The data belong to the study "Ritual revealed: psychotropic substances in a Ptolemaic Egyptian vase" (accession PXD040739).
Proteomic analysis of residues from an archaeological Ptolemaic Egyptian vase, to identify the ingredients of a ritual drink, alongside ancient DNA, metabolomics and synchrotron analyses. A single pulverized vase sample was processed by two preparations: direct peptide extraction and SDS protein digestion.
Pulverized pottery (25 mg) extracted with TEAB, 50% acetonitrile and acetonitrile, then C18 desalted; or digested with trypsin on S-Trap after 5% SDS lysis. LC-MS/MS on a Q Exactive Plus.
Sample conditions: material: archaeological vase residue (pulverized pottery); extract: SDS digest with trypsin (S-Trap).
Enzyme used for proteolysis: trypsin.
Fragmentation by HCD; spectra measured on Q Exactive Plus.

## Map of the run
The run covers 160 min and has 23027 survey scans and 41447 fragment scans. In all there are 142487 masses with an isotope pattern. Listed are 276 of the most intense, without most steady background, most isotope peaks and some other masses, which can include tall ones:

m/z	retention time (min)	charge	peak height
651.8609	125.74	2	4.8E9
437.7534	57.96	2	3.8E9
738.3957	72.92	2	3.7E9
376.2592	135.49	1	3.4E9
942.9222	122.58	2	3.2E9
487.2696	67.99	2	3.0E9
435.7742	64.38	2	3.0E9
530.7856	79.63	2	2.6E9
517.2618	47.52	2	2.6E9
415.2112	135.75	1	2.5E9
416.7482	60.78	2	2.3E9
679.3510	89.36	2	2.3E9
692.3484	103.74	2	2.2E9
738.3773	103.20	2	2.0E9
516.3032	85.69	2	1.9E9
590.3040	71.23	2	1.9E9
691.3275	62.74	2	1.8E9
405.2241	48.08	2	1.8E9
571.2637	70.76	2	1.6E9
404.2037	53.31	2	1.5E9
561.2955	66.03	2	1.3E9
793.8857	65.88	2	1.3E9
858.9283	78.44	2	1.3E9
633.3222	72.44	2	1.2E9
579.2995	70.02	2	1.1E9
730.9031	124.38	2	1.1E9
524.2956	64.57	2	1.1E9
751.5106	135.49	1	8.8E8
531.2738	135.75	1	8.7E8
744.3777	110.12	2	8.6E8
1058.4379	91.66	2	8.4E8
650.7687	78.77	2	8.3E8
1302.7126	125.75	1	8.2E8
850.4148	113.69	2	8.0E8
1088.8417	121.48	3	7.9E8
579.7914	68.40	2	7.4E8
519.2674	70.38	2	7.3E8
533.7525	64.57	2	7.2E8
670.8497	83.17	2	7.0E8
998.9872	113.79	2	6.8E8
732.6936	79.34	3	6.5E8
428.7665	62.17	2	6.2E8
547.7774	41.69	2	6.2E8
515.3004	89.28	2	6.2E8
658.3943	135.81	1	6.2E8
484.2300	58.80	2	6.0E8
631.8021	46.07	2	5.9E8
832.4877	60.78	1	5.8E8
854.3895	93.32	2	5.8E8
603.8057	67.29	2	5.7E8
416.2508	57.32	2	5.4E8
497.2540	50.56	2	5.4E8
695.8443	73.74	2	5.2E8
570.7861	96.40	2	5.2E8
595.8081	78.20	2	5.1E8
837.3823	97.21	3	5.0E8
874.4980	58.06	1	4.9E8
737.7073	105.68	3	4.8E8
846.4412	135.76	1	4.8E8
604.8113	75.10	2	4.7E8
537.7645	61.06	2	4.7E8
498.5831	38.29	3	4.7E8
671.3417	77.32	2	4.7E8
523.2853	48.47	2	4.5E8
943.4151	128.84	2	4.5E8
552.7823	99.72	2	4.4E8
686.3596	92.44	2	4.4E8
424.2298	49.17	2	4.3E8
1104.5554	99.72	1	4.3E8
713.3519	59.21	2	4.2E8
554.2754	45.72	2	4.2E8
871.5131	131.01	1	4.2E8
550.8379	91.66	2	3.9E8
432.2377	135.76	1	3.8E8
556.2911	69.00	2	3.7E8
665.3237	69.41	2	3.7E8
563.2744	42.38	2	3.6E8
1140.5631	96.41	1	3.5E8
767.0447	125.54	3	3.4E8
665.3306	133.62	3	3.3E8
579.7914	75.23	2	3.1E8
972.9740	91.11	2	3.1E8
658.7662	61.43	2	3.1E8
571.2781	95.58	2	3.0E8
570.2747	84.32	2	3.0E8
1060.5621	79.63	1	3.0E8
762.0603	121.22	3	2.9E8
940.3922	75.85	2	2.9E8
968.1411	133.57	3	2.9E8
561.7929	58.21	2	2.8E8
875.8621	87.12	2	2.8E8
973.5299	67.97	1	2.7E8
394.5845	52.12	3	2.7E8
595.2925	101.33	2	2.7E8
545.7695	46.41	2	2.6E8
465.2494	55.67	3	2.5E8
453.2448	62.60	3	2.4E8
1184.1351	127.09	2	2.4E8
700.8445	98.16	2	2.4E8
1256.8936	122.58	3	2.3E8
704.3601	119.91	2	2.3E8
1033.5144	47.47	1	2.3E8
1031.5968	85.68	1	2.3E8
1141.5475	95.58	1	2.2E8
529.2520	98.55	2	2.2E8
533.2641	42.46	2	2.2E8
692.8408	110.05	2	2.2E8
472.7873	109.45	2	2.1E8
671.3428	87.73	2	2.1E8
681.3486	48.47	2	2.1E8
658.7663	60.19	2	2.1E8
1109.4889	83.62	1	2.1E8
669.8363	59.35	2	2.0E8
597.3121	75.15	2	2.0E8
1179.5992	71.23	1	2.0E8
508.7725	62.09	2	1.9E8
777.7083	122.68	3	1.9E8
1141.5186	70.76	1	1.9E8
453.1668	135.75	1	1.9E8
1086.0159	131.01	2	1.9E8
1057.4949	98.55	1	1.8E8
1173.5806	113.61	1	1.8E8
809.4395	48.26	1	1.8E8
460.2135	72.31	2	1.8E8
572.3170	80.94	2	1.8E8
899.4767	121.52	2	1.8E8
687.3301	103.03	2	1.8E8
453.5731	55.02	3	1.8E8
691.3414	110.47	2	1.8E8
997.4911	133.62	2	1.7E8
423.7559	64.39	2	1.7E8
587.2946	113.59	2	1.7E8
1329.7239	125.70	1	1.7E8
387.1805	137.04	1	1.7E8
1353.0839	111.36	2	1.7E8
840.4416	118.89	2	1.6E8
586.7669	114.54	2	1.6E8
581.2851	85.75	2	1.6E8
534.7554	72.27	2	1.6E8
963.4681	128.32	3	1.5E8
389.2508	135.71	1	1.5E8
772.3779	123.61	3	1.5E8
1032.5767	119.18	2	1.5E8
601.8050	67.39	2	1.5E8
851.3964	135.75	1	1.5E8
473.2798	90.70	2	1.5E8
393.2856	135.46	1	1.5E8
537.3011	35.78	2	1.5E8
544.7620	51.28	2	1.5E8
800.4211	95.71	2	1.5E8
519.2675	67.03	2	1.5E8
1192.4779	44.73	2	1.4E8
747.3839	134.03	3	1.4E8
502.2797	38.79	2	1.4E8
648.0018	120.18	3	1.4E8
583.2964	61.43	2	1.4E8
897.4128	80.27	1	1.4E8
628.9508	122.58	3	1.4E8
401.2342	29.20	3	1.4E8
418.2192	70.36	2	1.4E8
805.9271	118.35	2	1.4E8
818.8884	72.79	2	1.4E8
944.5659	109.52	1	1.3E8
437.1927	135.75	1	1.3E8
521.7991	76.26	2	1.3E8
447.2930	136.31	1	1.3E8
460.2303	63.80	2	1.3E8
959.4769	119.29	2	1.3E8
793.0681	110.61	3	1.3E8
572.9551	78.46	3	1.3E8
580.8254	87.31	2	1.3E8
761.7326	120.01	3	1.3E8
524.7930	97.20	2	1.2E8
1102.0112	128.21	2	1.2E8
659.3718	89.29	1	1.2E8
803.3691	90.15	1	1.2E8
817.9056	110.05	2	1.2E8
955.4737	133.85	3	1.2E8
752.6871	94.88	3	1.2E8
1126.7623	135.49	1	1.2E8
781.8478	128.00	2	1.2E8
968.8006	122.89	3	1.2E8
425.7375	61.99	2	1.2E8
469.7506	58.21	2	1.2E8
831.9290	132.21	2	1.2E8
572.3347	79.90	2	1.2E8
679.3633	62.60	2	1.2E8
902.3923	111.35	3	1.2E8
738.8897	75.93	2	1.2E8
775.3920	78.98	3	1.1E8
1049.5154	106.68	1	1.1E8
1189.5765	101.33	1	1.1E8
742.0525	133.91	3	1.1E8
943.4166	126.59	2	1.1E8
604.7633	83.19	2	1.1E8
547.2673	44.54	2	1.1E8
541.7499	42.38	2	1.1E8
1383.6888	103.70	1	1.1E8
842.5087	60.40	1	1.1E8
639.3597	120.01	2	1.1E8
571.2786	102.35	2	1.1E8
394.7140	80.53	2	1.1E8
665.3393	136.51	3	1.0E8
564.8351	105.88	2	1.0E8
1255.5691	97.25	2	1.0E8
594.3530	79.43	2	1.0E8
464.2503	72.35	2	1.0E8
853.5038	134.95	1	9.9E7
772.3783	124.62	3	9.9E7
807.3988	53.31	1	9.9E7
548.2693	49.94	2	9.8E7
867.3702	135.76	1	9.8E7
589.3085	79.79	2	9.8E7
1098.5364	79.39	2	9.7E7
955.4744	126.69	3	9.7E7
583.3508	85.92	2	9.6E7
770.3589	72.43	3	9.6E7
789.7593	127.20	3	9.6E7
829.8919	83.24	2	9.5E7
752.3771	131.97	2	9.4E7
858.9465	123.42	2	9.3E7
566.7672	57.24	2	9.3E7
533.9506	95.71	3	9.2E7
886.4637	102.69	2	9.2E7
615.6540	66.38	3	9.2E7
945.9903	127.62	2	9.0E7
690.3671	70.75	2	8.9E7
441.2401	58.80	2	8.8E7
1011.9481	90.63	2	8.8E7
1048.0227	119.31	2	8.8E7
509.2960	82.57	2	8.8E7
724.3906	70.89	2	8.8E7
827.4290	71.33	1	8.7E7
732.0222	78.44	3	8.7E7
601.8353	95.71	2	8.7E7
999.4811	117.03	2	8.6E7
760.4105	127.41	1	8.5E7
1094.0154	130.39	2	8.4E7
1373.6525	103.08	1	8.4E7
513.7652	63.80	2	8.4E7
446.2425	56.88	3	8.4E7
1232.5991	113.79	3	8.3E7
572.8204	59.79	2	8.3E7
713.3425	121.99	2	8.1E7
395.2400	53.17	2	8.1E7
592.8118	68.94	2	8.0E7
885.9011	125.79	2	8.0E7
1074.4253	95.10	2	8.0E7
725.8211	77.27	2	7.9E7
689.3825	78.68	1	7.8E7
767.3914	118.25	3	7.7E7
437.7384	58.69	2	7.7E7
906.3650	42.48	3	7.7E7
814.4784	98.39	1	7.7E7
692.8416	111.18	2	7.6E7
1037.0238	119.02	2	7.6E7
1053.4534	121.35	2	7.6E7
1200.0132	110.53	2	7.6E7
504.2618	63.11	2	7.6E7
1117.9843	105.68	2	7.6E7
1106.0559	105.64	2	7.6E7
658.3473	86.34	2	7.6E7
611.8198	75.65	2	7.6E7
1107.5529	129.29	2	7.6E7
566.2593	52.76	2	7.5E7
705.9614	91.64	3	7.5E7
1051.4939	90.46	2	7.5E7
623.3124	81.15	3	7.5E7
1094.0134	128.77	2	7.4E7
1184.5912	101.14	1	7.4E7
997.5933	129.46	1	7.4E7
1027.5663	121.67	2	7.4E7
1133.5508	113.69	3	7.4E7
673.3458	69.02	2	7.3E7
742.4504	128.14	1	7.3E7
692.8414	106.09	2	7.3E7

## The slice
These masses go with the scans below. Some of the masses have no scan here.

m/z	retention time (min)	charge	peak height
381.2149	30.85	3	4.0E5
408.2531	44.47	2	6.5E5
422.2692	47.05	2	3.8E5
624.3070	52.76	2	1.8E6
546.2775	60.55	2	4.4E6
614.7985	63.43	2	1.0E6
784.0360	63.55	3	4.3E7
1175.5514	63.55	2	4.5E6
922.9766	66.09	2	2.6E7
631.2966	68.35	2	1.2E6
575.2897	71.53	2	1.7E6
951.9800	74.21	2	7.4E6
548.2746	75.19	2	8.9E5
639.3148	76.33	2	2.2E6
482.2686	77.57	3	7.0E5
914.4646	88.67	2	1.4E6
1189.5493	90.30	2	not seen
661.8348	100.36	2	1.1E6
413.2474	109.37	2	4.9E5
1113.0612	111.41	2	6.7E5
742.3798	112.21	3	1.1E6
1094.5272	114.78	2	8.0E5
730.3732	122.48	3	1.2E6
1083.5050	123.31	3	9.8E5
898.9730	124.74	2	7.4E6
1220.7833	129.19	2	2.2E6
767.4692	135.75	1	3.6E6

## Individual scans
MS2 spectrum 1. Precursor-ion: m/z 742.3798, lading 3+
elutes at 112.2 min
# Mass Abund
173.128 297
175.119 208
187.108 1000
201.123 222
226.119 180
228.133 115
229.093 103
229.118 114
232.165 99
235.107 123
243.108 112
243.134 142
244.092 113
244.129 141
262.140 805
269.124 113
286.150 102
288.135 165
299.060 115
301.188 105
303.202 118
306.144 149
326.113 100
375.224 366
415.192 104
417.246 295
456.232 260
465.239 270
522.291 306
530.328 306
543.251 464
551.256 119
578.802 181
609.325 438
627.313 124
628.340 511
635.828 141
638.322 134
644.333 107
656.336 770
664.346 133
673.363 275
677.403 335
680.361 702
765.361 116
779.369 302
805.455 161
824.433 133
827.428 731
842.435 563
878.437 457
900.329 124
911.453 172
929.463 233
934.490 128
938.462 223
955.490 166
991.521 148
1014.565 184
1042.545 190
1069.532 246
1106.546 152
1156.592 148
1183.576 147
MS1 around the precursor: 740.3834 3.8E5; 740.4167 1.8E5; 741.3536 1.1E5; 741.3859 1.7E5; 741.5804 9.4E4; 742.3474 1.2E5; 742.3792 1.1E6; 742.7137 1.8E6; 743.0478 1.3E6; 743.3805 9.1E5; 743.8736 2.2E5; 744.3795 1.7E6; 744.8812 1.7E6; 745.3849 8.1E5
Assigned peaks:
  262.14 y2
  375.22 y3
  522.29 y4
  609.33 y5
  680.36 y6
  827.43 y7
  955.49 y8
  1069.53 y9
  1183.58 y10
  286.15 b2
  415.19 b3
  543.25 b4
  656.34 b5
  842.44 b6
  929.46 b7
  465.24 b7^2+
  1042.55 b8
  1156.59 b9
  578.80 b9^2+
  635.83 b10^2+
  244.13 y2-18
  938.46 y8-17
  269.12 b2-17
  638.32 b5-18
  824.43 b6-18
  911.45 b7-18
  456.23 b7-18^2+
  627.31 b10-17^2+
  628.34 a5
  173.13 internal SL-28
  201.12 internal SL
  228.13 internal LN
  229.09 internal NN
  229.12 internal ID
  235.11 internal SF
  243.11 internal NQ
  288.14 internal FAS-18
  306.14 internal FAS
Putative IDs:
* EREQIK[+58.0055]SLNNQFASFIDK - leaning, 75%
* anything else - doubtful, 25%

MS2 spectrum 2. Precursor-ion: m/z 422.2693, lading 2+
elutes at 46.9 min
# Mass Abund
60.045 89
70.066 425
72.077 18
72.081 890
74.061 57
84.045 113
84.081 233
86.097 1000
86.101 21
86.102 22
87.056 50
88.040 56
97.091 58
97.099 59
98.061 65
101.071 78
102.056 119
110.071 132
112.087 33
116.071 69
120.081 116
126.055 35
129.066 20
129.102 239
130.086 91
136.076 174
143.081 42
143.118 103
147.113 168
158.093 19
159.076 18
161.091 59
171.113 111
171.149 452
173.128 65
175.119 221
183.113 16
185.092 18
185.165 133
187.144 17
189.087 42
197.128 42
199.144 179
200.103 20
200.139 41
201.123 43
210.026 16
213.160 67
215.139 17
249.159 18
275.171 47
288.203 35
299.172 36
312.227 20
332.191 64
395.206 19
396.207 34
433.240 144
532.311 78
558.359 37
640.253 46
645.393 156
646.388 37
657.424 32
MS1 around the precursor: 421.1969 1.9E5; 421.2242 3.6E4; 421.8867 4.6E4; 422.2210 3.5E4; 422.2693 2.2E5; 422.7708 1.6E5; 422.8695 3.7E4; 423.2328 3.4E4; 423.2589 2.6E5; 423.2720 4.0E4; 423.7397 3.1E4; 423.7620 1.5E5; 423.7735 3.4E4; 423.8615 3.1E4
Assigned peaks:
  147.11 y1
  275.17 y3
  332.19 y4
  433.24 y5
  532.31 y6
  645.39 y7
  199.14 b2
  312.23 b3
  129.10 y1-18
  130.09 y1-17
  200.14 y2-18
  201.12 y2-17
  171.15 a2
  101.07 internal GA-28
  129.07 internal GA
  159.08 internal TG
  185.17 internal VL-28
  213.16 internal VL
  72.08 imm(V)
  74.06 imm(T)
  84.08 imm(K-17)
  86.10 imm(L/I)
Putative IDs:
* VVLVTGGAK - confident, 99%

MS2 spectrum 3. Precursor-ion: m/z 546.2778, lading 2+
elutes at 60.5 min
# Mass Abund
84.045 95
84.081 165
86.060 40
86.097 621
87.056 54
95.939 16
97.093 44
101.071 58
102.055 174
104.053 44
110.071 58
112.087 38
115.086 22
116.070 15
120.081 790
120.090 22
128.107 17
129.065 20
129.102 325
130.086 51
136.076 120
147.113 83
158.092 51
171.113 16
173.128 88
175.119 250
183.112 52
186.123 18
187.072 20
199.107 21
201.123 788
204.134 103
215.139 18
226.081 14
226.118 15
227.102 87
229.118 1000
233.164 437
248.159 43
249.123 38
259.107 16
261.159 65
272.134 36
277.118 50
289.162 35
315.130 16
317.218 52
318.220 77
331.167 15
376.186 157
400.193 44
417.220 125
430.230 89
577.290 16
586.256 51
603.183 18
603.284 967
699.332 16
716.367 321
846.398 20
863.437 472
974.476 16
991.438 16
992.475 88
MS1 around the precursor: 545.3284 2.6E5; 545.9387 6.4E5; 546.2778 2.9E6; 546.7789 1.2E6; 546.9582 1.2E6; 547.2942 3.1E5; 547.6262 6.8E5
Assigned peaks:
  175.12 y1
  289.16 y2
  417.22 y3
  603.28 y5
  716.37 y6
  863.44 y7
  992.48 y8
  229.12 b2
  376.19 b3
  158.09 y1-17
  272.13 y2-17
  400.19 y3-17
  586.26 y5-17
  974.48 y8-18
  201.12 a2
  171.11 internal LG
  187.07 internal GE
  233.16 internal FL-28
  249.12 internal EF-28
  259.11 internal EF-18
  261.16 internal FL
  277.12 internal EF
  315.13 internal GEQ
  84.05 imm(E-18)
  86.10 imm(L/I)
  87.06 imm(N)
  101.07 imm(Q)
  102.06 imm(E)
  112.09 imm(R-17)
  120.08 imm(F)
Putative IDs:
* VEFLGEQNR - confident, 99%

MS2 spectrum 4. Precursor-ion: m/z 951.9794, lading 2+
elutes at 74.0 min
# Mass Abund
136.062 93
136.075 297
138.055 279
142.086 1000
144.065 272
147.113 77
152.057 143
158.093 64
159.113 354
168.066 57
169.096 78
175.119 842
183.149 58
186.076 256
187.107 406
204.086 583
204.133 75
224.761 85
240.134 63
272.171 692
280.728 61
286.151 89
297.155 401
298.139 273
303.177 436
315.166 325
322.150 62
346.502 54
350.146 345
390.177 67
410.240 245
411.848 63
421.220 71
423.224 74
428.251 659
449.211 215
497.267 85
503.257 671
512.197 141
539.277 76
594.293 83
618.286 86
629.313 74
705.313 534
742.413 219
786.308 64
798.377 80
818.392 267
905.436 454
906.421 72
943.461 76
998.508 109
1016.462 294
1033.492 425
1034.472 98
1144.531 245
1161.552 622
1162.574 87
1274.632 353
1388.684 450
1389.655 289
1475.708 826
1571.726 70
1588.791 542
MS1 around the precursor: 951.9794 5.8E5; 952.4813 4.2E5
Assigned peaks:
  175.12 y1
  303.18 y2
  503.26 y4
  618.29 y5
  705.31 y6
  818.39 y7
  905.44 y8
  1033.49 y9
  1161.55 y10
  1274.63 y11
  1388.68 y12
  1475.71 y13
  1588.79 y14
  315.17 b2
  428.25 b3
  742.41 b6
  158.09 y1-17
  286.15 y2-17
  1016.46 y9-17
  1144.53 y10-17
  297.16 b2-18
  298.14 b2-17
  410.24 b3-18
  497.27 b4-18
  159.11 a1
  943.46 prec-17^2+
Putative IDs:
* K[+58.0055]QISNLQQSISDAEQR - tentative, 50%
* [+58.0055]-KQISNLQQSISDAEQR - doubtful, 25%
* anything else - doubtful, 25%

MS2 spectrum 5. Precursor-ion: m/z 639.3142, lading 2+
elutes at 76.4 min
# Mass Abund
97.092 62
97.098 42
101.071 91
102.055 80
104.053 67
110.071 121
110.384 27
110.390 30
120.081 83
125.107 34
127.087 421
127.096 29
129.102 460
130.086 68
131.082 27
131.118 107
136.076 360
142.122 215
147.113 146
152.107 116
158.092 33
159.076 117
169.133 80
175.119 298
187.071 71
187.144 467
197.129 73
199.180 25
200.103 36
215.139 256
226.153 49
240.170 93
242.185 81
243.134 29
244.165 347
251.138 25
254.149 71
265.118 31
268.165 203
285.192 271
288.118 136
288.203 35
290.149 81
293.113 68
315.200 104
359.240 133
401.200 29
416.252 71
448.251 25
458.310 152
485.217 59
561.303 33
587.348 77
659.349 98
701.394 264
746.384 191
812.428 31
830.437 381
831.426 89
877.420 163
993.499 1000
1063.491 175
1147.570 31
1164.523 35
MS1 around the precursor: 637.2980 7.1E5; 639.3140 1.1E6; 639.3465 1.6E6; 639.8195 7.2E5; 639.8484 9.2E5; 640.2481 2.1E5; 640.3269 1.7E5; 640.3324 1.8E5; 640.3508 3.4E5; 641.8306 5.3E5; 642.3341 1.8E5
Assigned peaks:
  147.11 y1
  244.17 y2
  315.20 y3
  416.25 y4
  659.35 y6
  746.38 y7
  877.42 y8
  1063.49 y10
  1164.52 y11
  215.14 b2
  401.20 b4
  129.10 y1-18
  130.09 y1-17
  226.15 y2-18
  197.13 b2-18
  254.15 b3-18
  187.14 a2
  288.12 internal TGE
  102.06 imm(E)
  104.05 imm(M)
Putative IDs:
* LTGEMSGWTAPK - confident, 99%

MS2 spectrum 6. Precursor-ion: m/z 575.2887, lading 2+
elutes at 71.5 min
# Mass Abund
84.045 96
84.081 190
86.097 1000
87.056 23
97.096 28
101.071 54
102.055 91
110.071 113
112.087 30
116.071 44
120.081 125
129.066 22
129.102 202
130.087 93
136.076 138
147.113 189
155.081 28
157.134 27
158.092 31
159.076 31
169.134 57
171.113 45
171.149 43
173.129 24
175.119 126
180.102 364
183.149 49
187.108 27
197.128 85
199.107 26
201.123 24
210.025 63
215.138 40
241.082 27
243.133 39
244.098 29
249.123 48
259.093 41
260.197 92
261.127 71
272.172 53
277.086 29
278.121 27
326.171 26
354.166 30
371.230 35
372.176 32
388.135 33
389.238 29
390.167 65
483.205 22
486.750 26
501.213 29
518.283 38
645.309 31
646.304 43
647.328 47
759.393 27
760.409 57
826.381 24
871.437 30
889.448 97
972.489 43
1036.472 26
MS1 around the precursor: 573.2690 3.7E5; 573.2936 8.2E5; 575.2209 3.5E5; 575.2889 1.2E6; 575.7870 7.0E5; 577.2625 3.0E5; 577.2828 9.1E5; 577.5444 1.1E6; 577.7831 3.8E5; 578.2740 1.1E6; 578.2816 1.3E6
Assigned peaks:
  147.11 y1
  260.20 y2
  389.24 y3
  518.28 y4
  647.33 y5
  760.41 y6
  889.45 y7
  261.13 b2
  390.17 b3
  129.10 y1-18
  130.09 y1-17
  371.23 y3-18
  871.44 y7-18
  972.49 y8-64
  197.13 b2-64
  326.17 b3-64
  826.38 b7-64
  354.17 internal ELE-18
  372.18 internal ELE
  388.14 internal EEE
  84.05 imm(E-18)
  84.08 imm(K-17)
  86.10 imm(L/I)
  102.06 imm(E)
Putative IDs:
* IM[+15.9949]ELEEELK - confident, 99%

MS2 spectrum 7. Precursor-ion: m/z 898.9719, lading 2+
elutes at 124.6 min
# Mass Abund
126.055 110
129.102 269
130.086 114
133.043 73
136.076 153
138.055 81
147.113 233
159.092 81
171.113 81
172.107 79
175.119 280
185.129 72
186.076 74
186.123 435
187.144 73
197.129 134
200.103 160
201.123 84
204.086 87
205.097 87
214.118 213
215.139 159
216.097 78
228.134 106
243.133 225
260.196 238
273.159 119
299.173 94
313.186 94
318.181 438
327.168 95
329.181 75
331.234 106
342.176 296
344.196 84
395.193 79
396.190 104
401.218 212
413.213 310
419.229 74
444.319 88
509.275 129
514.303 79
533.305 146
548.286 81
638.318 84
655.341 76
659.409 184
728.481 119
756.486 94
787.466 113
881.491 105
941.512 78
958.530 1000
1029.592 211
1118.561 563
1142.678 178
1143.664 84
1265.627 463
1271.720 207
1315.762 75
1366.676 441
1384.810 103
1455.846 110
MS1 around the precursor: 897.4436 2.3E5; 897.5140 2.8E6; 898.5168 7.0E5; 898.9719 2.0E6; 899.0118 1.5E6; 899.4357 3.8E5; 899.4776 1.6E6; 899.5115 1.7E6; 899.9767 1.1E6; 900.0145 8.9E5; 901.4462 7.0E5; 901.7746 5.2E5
Assigned peaks:
  175.12 y1
  533.31 y5
  958.53 y9
  1118.56 y10
  1265.63 y11
  1366.68 y12
  171.11 b2
  318.18 b3
  941.51 y9-17
  514.30 b5-18
  329.18 internal TNL
  419.23 internal GFLT
  509.28 internal FLTF
  133.04 imm(C(cam))
Putative IDs:
* LGFLTFC[+57.0215]PTNLGTSIR - confident, 99%
Probably co-isolated: NVQALEIELQSQLALK [z=2] - y1 147.11, b2 214.12, y2 260.20, y3 331.23, b3 342.18, b4 413.21, y4 444.32, b6 655.34, y6 659.41, y7 787.47, y9 1029.59, y10 1142.68, y11 1271.72, y12 1384.81, y13 1455.85

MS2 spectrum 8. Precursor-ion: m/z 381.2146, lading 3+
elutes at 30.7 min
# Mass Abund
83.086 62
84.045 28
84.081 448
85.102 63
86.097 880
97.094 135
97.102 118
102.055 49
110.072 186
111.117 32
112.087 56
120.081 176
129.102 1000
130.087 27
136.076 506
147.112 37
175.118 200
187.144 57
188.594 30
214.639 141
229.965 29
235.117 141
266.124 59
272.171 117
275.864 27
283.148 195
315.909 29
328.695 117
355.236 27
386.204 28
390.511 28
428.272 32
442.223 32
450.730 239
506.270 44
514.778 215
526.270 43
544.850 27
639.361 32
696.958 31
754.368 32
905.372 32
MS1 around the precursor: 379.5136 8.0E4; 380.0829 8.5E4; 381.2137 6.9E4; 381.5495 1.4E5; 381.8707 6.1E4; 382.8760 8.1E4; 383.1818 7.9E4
Assigned peaks:
  175.12 y1
  272.17 y2
  428.27 y3
  214.64 y3^2+
  328.70 y5^2+
  386.20 y6^2+
  450.73 y7^2+
  514.78 y8^2+
  526.27 y4-17
  639.36 y5-17
  235.12 b4-17^2+
  84.05 imm(E-18)
  84.08 imm(K-17)
  86.10 imm(L/I)
  102.06 imm(E)
  112.09 imm(R-17)
Putative IDs:
* LKEDLDRPR - confident, 99%

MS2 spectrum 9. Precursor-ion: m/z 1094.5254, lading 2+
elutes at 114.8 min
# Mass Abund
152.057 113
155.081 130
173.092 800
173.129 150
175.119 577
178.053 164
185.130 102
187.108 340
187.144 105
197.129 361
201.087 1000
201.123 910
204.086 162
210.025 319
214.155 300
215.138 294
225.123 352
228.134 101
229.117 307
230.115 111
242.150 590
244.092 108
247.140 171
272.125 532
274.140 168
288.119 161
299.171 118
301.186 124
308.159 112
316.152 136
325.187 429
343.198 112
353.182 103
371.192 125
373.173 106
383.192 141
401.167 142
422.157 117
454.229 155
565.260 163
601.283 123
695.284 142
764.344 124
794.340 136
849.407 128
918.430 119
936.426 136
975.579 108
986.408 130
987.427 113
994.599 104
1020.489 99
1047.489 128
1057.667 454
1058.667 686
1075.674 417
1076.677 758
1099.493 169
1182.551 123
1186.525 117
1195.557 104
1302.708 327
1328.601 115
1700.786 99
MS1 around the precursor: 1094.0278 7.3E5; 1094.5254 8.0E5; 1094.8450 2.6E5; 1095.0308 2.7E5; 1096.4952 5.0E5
Assigned peaks: none
Putative IDs: unknown

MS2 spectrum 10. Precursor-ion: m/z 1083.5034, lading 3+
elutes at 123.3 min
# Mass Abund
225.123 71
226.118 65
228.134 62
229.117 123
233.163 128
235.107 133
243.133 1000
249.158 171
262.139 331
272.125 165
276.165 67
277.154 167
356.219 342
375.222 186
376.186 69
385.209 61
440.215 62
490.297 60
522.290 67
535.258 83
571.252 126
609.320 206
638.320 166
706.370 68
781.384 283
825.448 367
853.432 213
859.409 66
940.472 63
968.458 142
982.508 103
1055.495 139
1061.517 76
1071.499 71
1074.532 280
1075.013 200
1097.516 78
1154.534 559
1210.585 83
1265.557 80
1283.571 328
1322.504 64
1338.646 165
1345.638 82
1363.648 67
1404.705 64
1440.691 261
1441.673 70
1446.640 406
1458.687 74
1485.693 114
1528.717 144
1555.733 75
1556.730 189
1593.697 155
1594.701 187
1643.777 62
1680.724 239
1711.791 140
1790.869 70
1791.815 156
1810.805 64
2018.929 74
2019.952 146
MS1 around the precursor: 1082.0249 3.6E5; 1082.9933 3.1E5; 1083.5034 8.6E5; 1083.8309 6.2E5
Assigned peaks:
  781.38 y7
  1441.67 y14
  1555.73 y16
  1711.79 y17
  1556.73 y16 M+1
Putative IDs:
* LC[+57.0215]EGVGSVNVC[+57.0215]VSSSRGGVSC[+57.0215]GGLSYSTTPGR picked at isotope +2 - tentative, 50%
* LC[+57.0215]EGVGSVN[+0.9840]VC[+57.0215]VSSSRGGVSC[+57.0215]GGLSYSTTPGR picked at isotope +1 - doubtful, 5%
* anything else - tentative, 45%

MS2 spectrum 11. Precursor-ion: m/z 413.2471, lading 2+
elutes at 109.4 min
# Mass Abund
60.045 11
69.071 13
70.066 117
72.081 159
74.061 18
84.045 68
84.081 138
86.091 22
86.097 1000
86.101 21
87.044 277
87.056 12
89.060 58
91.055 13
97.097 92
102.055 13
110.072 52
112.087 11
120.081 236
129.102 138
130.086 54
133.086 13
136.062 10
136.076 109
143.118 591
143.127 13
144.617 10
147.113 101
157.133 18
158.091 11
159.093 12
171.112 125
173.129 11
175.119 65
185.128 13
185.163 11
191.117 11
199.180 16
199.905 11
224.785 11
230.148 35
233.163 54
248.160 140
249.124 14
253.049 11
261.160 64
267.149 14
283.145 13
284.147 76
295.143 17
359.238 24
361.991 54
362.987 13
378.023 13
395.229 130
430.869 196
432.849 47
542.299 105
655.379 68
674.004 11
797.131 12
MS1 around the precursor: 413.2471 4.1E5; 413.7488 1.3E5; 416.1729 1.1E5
Assigned peaks:
  147.11 y1
  248.16 y2
  395.23 y3
  542.30 y4
  655.38 y5
  171.11 b2
  129.10 y1-18
  130.09 y1-17
  230.15 y2-18
  143.12 a2
  233.16 internal LF-28
  249.12 internal FT
  261.16 internal LF
  267.15 internal FF-28
  295.14 internal FF
  74.06 imm(T)
  84.08 imm(K-17)
  86.10 imm(L/I)
  120.08 imm(F)
Putative IDs:
* GLLFFTK - fairly confident, 95%

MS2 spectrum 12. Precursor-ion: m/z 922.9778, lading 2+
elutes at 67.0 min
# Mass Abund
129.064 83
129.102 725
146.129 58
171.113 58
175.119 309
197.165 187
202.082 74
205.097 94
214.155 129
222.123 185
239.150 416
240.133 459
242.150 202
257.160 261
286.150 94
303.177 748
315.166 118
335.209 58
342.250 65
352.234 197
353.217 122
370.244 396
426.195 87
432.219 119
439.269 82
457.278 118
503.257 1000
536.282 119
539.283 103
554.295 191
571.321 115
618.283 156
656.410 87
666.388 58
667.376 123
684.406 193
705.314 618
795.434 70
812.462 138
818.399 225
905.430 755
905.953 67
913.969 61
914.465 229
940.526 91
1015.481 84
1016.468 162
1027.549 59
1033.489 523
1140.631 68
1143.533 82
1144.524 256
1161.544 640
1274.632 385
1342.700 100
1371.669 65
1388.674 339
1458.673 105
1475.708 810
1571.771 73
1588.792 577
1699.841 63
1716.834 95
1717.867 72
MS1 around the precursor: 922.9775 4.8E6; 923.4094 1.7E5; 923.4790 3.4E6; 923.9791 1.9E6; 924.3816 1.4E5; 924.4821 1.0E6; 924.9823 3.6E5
Assigned peaks:
  175.12 y1
  303.18 y2
  432.22 y3
  503.26 y4
  618.28 y5
  705.31 y6
  818.40 y7
  905.43 y8
  1033.49 y9
  1161.54 y10
  1274.63 y11
  1388.67 y12
  1475.71 y13
  1588.79 y14
  1716.83 y15
  257.16 b2
  370.24 b3
  457.28 b4
  571.32 b5
  684.41 b6
  812.46 b7
  940.53 b8
  1027.55 b9
  1140.63 b10
  1342.70 b12
  286.15 y2-17
  1015.48 y9-18
  1016.47 y9-17
  1143.53 y10-18
  1144.52 y10-17
  1458.67 y13-17
  1571.77 y14-17
  239.15 b2-18
  240.13 b2-17
  352.23 b3-18
  353.22 b3-17
  439.27 b4-18
  554.30 b5-17
  666.39 b6-18
  667.38 b6-17
  795.43 b7-17
  342.25 a3
  656.41 a6
  913.97 prec-18^2+
  914.47 prec-17^2+
  202.08 internal SN
  214.16 internal QI-28
  242.15 internal QI
  315.17 internal ISN
Putative IDs:
* KQISNLQQSISDAEQR - confident, 99%

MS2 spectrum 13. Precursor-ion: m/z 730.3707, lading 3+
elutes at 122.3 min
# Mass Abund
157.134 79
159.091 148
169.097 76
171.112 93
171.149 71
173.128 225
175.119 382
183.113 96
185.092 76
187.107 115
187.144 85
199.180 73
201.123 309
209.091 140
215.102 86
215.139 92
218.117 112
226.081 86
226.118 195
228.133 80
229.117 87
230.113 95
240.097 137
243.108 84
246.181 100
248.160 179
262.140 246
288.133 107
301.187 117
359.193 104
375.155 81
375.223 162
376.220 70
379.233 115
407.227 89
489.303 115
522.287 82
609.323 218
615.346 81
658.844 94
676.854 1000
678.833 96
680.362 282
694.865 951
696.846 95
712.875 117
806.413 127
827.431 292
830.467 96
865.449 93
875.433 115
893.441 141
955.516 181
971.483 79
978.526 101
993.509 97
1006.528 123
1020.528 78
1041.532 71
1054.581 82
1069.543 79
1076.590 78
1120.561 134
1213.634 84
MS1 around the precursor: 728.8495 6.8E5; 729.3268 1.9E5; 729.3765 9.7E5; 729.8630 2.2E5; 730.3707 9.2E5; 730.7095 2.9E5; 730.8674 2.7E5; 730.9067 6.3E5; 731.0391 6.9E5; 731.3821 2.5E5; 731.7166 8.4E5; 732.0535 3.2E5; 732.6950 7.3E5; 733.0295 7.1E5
Assigned peaks:
  262.14 y2
  375.22 y3
  522.29 y4
  609.32 y5
  680.36 y6
  827.43 y7
  1069.54 y9
  806.41 b6
  893.44 b7
  1006.53 b8
  1120.56 b9
  875.43 b7-18
  865.45 a7
Putative IDs:
* EREQIKSLNNQFASFIDK with a sodium ion in place of a proton (+21.982 Da); the site is not settled - fairly confident, 90%

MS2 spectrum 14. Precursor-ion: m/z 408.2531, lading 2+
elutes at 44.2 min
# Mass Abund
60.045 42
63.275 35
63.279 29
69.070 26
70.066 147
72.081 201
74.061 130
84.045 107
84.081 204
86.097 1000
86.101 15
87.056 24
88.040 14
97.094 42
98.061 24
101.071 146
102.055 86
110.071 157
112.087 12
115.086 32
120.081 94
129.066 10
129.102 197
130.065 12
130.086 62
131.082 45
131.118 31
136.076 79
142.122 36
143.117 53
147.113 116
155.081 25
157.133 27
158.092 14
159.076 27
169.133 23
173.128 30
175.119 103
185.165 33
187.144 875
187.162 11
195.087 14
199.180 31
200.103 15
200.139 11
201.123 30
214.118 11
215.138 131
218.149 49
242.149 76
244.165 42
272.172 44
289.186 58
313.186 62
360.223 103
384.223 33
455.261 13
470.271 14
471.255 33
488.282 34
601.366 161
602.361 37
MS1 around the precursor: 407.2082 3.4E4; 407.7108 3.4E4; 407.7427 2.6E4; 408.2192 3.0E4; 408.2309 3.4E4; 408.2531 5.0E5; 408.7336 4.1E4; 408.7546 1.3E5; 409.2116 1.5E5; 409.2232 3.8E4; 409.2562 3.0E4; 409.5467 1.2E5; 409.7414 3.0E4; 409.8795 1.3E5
Assigned peaks:
  147.11 y1
  218.15 y2
  289.19 y3
  360.22 y4
  488.28 y5
  601.37 y6
  215.14 b2
  129.10 y1-18
  130.09 y1-17
  200.14 y2-18
  201.12 y2-17
  471.26 y5-17
  74.06 a1
  187.14 a2
  200.10 internal QA
  214.12 internal AAA
  242.15 internal LQ
  313.19 internal LQA
  384.22 internal LQAA
  84.05 imm(Q-17)
  84.08 imm(K-17)
  86.10 imm(L/I)
  101.07 imm(Q)
Putative IDs:
* TILQAAAK - confident, 99%

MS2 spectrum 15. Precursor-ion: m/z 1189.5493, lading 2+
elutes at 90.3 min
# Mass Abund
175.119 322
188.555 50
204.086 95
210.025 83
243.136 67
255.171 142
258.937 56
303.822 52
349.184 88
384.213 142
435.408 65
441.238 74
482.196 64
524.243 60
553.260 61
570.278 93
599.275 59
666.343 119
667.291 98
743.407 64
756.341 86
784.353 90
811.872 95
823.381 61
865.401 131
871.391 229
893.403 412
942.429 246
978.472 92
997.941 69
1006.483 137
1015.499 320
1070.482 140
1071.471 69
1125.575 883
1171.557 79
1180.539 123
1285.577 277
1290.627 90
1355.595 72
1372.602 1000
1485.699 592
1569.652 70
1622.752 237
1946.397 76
Assigned peaks:
  175.12 y1
  349.18 y3
  599.28 y5
  784.35 y7
  871.39 y8
  942.43 y9
  1070.48 y10
  1285.58 y12
  1372.60 y13
  1485.70 y14
  1622.75 y15
  811.87 y15^2+
  997.94 y19^2+
  255.17 b2
  384.21 b3
  441.24 b4
  570.28 b5
  756.34 b7
  893.40 b8
  1006.48 b9
  1180.54 b11
  1355.60 y13-17
  667.29 b6-18
  865.40 a8
  243.14 internal LE
Putative IDs:
* [+27.9949]-LLEGEDAHLSSQQASGQSYSSR - fairly confident, 90%

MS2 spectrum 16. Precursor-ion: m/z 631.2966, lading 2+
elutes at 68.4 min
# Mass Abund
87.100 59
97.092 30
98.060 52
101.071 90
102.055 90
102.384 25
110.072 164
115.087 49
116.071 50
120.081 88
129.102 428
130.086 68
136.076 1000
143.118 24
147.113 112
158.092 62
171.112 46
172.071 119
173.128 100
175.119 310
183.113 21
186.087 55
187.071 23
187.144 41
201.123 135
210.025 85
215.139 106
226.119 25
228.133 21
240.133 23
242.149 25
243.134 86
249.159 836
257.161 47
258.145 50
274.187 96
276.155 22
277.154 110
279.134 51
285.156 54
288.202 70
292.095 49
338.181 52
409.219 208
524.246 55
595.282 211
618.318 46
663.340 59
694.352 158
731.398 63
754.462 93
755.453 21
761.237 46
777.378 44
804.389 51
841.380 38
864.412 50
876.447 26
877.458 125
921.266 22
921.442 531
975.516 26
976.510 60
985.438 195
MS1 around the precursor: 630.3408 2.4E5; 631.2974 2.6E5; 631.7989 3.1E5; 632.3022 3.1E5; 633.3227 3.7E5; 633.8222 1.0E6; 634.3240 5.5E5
Assigned peaks:
  175.12 y1
  338.18 y2
  409.22 y3
  524.25 y4
  595.28 y5
  694.35 y6
  841.38 y7
  985.44 y9
  277.15 b2
  158.09 y1-17
  921.44 y9-64
  249.16 a2
  143.12 internal IG-28
  171.11 internal IG
  187.07 internal AD
  240.13 internal IGS-18
  258.15 internal IGS
  292.10 internal GSM[+15.9949]
  136.08 imm(Y)
Putative IDs:
* YIGSM[+15.9949]VADAYR - confident, 99%

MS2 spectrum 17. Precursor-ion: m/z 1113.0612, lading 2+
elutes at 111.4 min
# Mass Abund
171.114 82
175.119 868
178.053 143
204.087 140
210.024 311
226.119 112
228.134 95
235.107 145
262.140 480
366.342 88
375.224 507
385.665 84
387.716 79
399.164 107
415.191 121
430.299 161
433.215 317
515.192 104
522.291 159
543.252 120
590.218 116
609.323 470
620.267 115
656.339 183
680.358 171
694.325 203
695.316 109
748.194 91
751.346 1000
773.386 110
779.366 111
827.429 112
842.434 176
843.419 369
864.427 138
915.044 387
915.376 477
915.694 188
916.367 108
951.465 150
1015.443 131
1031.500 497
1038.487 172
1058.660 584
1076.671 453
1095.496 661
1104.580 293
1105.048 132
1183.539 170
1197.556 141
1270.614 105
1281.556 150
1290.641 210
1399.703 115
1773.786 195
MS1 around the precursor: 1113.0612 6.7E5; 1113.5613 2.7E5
Against scan 13, this peptide measures about 36.02 Da heavier. Recurring here: scan 13's y2, y3, y4, y5, y6 and y7. Shifted by that mass: scan 13's b6 to 842.43.
Assigned peaks:
  262.14 y2
  375.22 y3
  522.29 y4
  609.32 y5
  680.36 y6
  827.43 y7
  415.19 b3
  543.25 b4
  656.34 b5
  842.43 b6
  773.39 b12^2+
  843.42 b14-18^2+
  1031.50 b17-17^2+
Putative IDs:
* EREQIK[+58.0055]SLNNQFASFIDK - leaning, 75%
* anything else - doubtful, 25%

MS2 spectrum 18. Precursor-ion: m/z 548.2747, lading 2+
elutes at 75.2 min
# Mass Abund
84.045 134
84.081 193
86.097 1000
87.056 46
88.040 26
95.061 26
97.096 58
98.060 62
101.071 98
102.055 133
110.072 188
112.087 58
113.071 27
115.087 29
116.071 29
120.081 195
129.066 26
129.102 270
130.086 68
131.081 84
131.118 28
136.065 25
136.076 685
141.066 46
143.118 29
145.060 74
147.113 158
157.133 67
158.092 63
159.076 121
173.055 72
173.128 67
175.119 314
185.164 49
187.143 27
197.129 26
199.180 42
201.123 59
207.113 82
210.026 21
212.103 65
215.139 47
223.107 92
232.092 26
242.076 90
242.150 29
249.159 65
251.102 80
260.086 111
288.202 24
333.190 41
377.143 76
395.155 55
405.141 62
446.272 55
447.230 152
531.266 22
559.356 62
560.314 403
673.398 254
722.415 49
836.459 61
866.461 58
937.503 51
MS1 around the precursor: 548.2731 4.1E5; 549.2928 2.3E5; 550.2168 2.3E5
Assigned peaks:
  175.12 y1
  333.19 y3
  447.23 y4
  560.31 y5
  673.40 y6
  836.46 y7
  173.06 b2
  260.09 b3
  158.09 y1-17
  242.08 b3-18
  405.14 b4-18
  88.04 a1
  145.06 a2
  232.09 a3
  131.08 internal AS-28
  141.07 internal AS-18
  159.08 internal AS
  223.11 internal SY-28
  251.10 internal SY
  86.10 imm(L/I)
  87.06 imm(N)
  112.09 imm(R-17)
  136.08 imm(Y)
Putative IDs:
* DGSYLINASR - confident, 99%

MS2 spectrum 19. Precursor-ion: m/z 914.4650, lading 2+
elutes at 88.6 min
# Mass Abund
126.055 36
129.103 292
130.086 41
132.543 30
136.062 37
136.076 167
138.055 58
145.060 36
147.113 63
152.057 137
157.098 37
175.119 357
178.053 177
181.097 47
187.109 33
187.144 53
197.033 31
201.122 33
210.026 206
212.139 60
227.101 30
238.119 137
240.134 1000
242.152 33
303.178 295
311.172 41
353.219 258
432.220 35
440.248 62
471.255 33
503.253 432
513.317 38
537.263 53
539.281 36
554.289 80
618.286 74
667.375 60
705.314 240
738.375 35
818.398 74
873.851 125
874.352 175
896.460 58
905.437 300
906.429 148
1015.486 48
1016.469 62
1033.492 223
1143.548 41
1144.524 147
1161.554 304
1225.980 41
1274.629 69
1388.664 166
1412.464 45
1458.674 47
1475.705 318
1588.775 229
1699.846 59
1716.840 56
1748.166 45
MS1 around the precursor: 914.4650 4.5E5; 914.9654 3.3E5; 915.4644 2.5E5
Assigned peaks:
  175.12 y1
  303.18 y2
  432.22 y3
  503.25 y4
  618.29 y5
  705.31 y6
  818.40 y7
  905.44 y8
  1033.49 y9
  1161.55 y10
  1274.63 y11
  1388.66 y12
  1475.71 y13
  1588.78 y14
  1699.85 y15
  240.13 b2
  353.22 b3
  440.25 b4
  554.29 b5
  667.38 b6
  1015.49 y9-18
  1016.47 y9-17
  1143.55 y10-18
  1144.52 y10-17
  1458.67 y13-17
  537.26 b5-17
  212.14 a2
  201.12 internal IS
  242.15 internal LQ
Putative IDs:
* KQ[-17.0265]ISNLQQSISDAEQR - tentative, 40%
* anything else - tentative, 60%

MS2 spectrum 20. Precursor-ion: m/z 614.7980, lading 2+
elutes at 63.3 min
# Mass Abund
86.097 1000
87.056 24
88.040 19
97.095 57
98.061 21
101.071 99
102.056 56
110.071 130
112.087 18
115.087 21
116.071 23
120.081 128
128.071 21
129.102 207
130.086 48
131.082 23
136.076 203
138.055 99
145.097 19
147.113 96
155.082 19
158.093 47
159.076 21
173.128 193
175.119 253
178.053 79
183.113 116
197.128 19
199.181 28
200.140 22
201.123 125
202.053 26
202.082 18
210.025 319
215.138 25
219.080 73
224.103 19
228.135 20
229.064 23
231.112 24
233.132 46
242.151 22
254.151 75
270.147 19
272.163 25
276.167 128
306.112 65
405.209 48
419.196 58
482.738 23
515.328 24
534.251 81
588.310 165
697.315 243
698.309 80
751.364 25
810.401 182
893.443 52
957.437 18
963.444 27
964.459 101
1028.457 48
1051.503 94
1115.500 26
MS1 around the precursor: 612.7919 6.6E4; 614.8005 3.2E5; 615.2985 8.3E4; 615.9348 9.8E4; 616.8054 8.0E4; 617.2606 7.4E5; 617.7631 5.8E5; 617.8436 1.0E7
Assigned peaks:
  175.12 y1
  276.17 y2
  405.21 y3
  534.25 y4
  697.32 y5
  810.40 y6
  957.44 y7
  1115.50 y9
  201.12 b2
  272.16 b3
  419.20 b4
  158.09 y1-17
  1051.50 y9-64
  183.11 b2-18
  254.15 b3-18
  173.13 a2
  131.08 internal SA-28
  159.08 internal SA
  219.08 internal AM[+15.9949]
  306.11 internal SAM[+15.9949]
  86.10 imm(L/I)
  102.06 imm(E)
  112.09 imm(R-17)
  136.08 imm(Y)
Putative IDs:
* ISAM[+15.9949]IYEETR - confident, 99%

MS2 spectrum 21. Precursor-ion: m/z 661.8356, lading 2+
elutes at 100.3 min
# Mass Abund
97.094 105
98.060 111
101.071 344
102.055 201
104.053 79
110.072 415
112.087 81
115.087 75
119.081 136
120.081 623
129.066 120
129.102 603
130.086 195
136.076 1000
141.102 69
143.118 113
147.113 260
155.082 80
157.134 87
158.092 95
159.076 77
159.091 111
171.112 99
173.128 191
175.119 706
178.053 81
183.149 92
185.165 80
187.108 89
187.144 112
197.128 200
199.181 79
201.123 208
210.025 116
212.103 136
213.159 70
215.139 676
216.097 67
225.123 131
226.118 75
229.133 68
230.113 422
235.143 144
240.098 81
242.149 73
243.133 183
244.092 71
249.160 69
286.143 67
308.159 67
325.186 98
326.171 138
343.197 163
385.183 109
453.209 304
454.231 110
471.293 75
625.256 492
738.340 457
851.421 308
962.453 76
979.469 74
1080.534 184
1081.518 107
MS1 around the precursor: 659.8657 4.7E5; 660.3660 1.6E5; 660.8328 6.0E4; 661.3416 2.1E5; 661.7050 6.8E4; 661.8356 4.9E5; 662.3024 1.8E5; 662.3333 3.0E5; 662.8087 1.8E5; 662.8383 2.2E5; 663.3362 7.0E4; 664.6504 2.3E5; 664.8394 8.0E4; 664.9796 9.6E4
Assigned peaks:
  175.12 y1
  453.21 y3
  625.26 y5
  738.34 y6
  851.42 y7
  979.47 y8
  1080.53 y9
  243.13 b2
  158.09 y1-17
  962.45 y8-17
  225.12 b2-18
  326.17 b3-18
  454.23 b4-18
  102.06 a1
  215.14 a2
  143.12 internal LG-28
  171.11 internal LG
  212.10 internal TQ-18
  230.11 internal TQ
  242.15 internal QL
  325.19 internal ITQ-18
  343.20 internal ITQ
  101.07 imm(Q)
  112.09 imm(R-17)
  136.08 imm(Y)
Putative IDs:
* EITQLLGDYDR - confident, 99%

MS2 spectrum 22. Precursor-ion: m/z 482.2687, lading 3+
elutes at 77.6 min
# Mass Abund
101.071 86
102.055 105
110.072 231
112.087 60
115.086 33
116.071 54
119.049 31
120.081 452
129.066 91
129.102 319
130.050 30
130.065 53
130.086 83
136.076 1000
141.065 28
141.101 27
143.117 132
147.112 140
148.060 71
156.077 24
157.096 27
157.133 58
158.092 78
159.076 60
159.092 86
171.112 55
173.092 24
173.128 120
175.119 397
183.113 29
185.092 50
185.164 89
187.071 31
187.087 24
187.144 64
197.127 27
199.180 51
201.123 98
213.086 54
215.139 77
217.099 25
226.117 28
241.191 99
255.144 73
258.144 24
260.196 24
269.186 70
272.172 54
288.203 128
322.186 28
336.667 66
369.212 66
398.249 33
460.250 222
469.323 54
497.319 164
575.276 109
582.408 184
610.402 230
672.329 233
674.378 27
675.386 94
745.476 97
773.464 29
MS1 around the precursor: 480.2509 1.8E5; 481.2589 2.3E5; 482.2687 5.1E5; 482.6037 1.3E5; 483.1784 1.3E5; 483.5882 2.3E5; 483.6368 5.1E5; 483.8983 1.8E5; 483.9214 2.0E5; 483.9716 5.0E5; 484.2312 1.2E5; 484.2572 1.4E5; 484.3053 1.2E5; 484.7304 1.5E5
Assigned peaks:
  175.12 y1
  272.17 y2
  460.25 y4
  575.28 y5
  672.33 y6
  336.67 y6^2+
  157.10 b1
  773.46 b7
  158.09 y1-17
  255.14 y2-17
  129.10 a1
  143.12 internal GI-28
  171.11 internal GI
  185.09 internal SP
  213.09 internal PD
  112.09 imm(R-17)
  136.08 imm(Y)
Putative IDs:
* [+27.9949]-KGIAVLYPDTSPR - doubtful, 35%
* K[+27.9949]GIAVLYPDTSPR - doubtful, 20%
* anything else - tentative, 45%

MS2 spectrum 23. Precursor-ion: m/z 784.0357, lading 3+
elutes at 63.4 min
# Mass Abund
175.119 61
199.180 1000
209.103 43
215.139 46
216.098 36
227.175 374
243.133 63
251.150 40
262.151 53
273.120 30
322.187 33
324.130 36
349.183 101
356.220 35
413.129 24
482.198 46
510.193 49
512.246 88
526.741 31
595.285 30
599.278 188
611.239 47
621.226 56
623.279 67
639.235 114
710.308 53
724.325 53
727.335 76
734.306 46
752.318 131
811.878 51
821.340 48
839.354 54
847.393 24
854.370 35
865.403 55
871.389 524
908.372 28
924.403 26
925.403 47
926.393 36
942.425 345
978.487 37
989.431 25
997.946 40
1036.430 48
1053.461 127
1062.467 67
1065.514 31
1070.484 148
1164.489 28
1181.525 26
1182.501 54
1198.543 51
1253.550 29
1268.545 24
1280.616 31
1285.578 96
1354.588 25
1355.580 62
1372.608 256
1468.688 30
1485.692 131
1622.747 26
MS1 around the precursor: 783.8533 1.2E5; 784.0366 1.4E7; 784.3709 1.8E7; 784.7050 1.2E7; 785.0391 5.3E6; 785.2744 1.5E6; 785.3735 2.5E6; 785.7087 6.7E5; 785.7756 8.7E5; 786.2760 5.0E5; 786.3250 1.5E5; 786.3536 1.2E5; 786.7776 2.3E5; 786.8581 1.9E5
Relative to scan 15, the neutral mass is about 28.00 Da lighter. Recurring here: that scan's y9, y10, y12, y13, y14, y15, y15^2+ and y19^2+. Shifted by that mass: scan 15's b2 to 227.18, b3 to 356.22, b8 to 865.40, b9 to 978.49.
Assigned peaks:
  175.12 y1
  262.15 y2
  349.18 y3
  512.25 y4
  599.28 y5
  727.34 y6
  871.39 y8
  942.43 y9
  1070.48 y10
  1198.54 y11
  1285.58 y12
  1372.61 y13
  1485.69 y14
  1622.75 y15
  811.88 y15^2+
  847.39 y16^2+
  997.95 y19^2+
  1062.47 y20^2+
  227.18 b2
  356.22 b3
  865.40 b8
  978.49 b9
  1065.51 b10
  1280.62 b12
  710.31 y6-17
  854.37 y8-17
  925.40 y9-17
  1053.46 y10-17
  526.74 y10-18^2+
  1181.53 y11-17
  1268.55 y12-17
  1354.59 y13-18
  1355.58 y13-17
  989.43 y19-17^2+
  199.18 a2
  209.10 internal AH
  215.14 internal LE-28
  216.10 internal SQ
  243.13 internal LE
  251.15 internal HL
  273.12 internal SGQ
  322.19 internal AHL
  324.13 internal DAH
Putative IDs:
* LLEGEDAHLSSQQASGQSYSSR - confident, 99%

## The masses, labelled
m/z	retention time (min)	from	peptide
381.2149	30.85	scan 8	LKEDLDRPR
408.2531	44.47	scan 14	TILQAAAK
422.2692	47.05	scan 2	VVLVTGGAK
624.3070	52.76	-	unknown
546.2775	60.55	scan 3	VEFLGEQNR
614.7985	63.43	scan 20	ISAM[+15.9949]IYEETR
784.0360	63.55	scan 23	LLEGEDAHLSSQQASGQSYSSR
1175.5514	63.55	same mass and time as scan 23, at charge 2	LLEGEDAHLSSQQASGQSYSSR
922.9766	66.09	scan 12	KQISNLQQSISDAEQR
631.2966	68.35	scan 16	YIGSM[+15.9949]VADAYR
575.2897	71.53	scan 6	IM[+15.9949]ELEEELK
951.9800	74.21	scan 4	K[+58.0055]QISNLQQSISDAEQR (uncertain)
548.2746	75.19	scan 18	DGSYLINASR
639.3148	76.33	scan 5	LTGEMSGWTAPK
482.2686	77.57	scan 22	[+27.9949]-KGIAVLYPDTSPR (only a guess)
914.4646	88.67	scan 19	KQ[-17.0265]ISNLQQSISDAEQR (only a guess)
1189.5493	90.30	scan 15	[+27.9949]-LLEGEDAHLSSQQASGQSYSSR
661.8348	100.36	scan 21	EITQLLGDYDR
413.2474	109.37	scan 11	GLLFFTK
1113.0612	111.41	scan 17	EREQIK[+58.0055]SLNNQFASFIDK (uncertain)
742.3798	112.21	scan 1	EREQIK[+58.0055]SLNNQFASFIDK (uncertain)
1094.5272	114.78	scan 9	unknown
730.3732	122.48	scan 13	EREQIKSLNNQFASFIDK with a sodium ion in place of a proton (+21.982 Da); the site is not settled
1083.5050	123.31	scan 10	LC[+57.0215]EGVGSVNVC[+57.0215]VSSSRGGVSC[+57.0215]GGLSYSTTPGR picked at isotope +2 (uncertain)
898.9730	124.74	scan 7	LGFLTFC[+57.0215]PTNLGTSIR
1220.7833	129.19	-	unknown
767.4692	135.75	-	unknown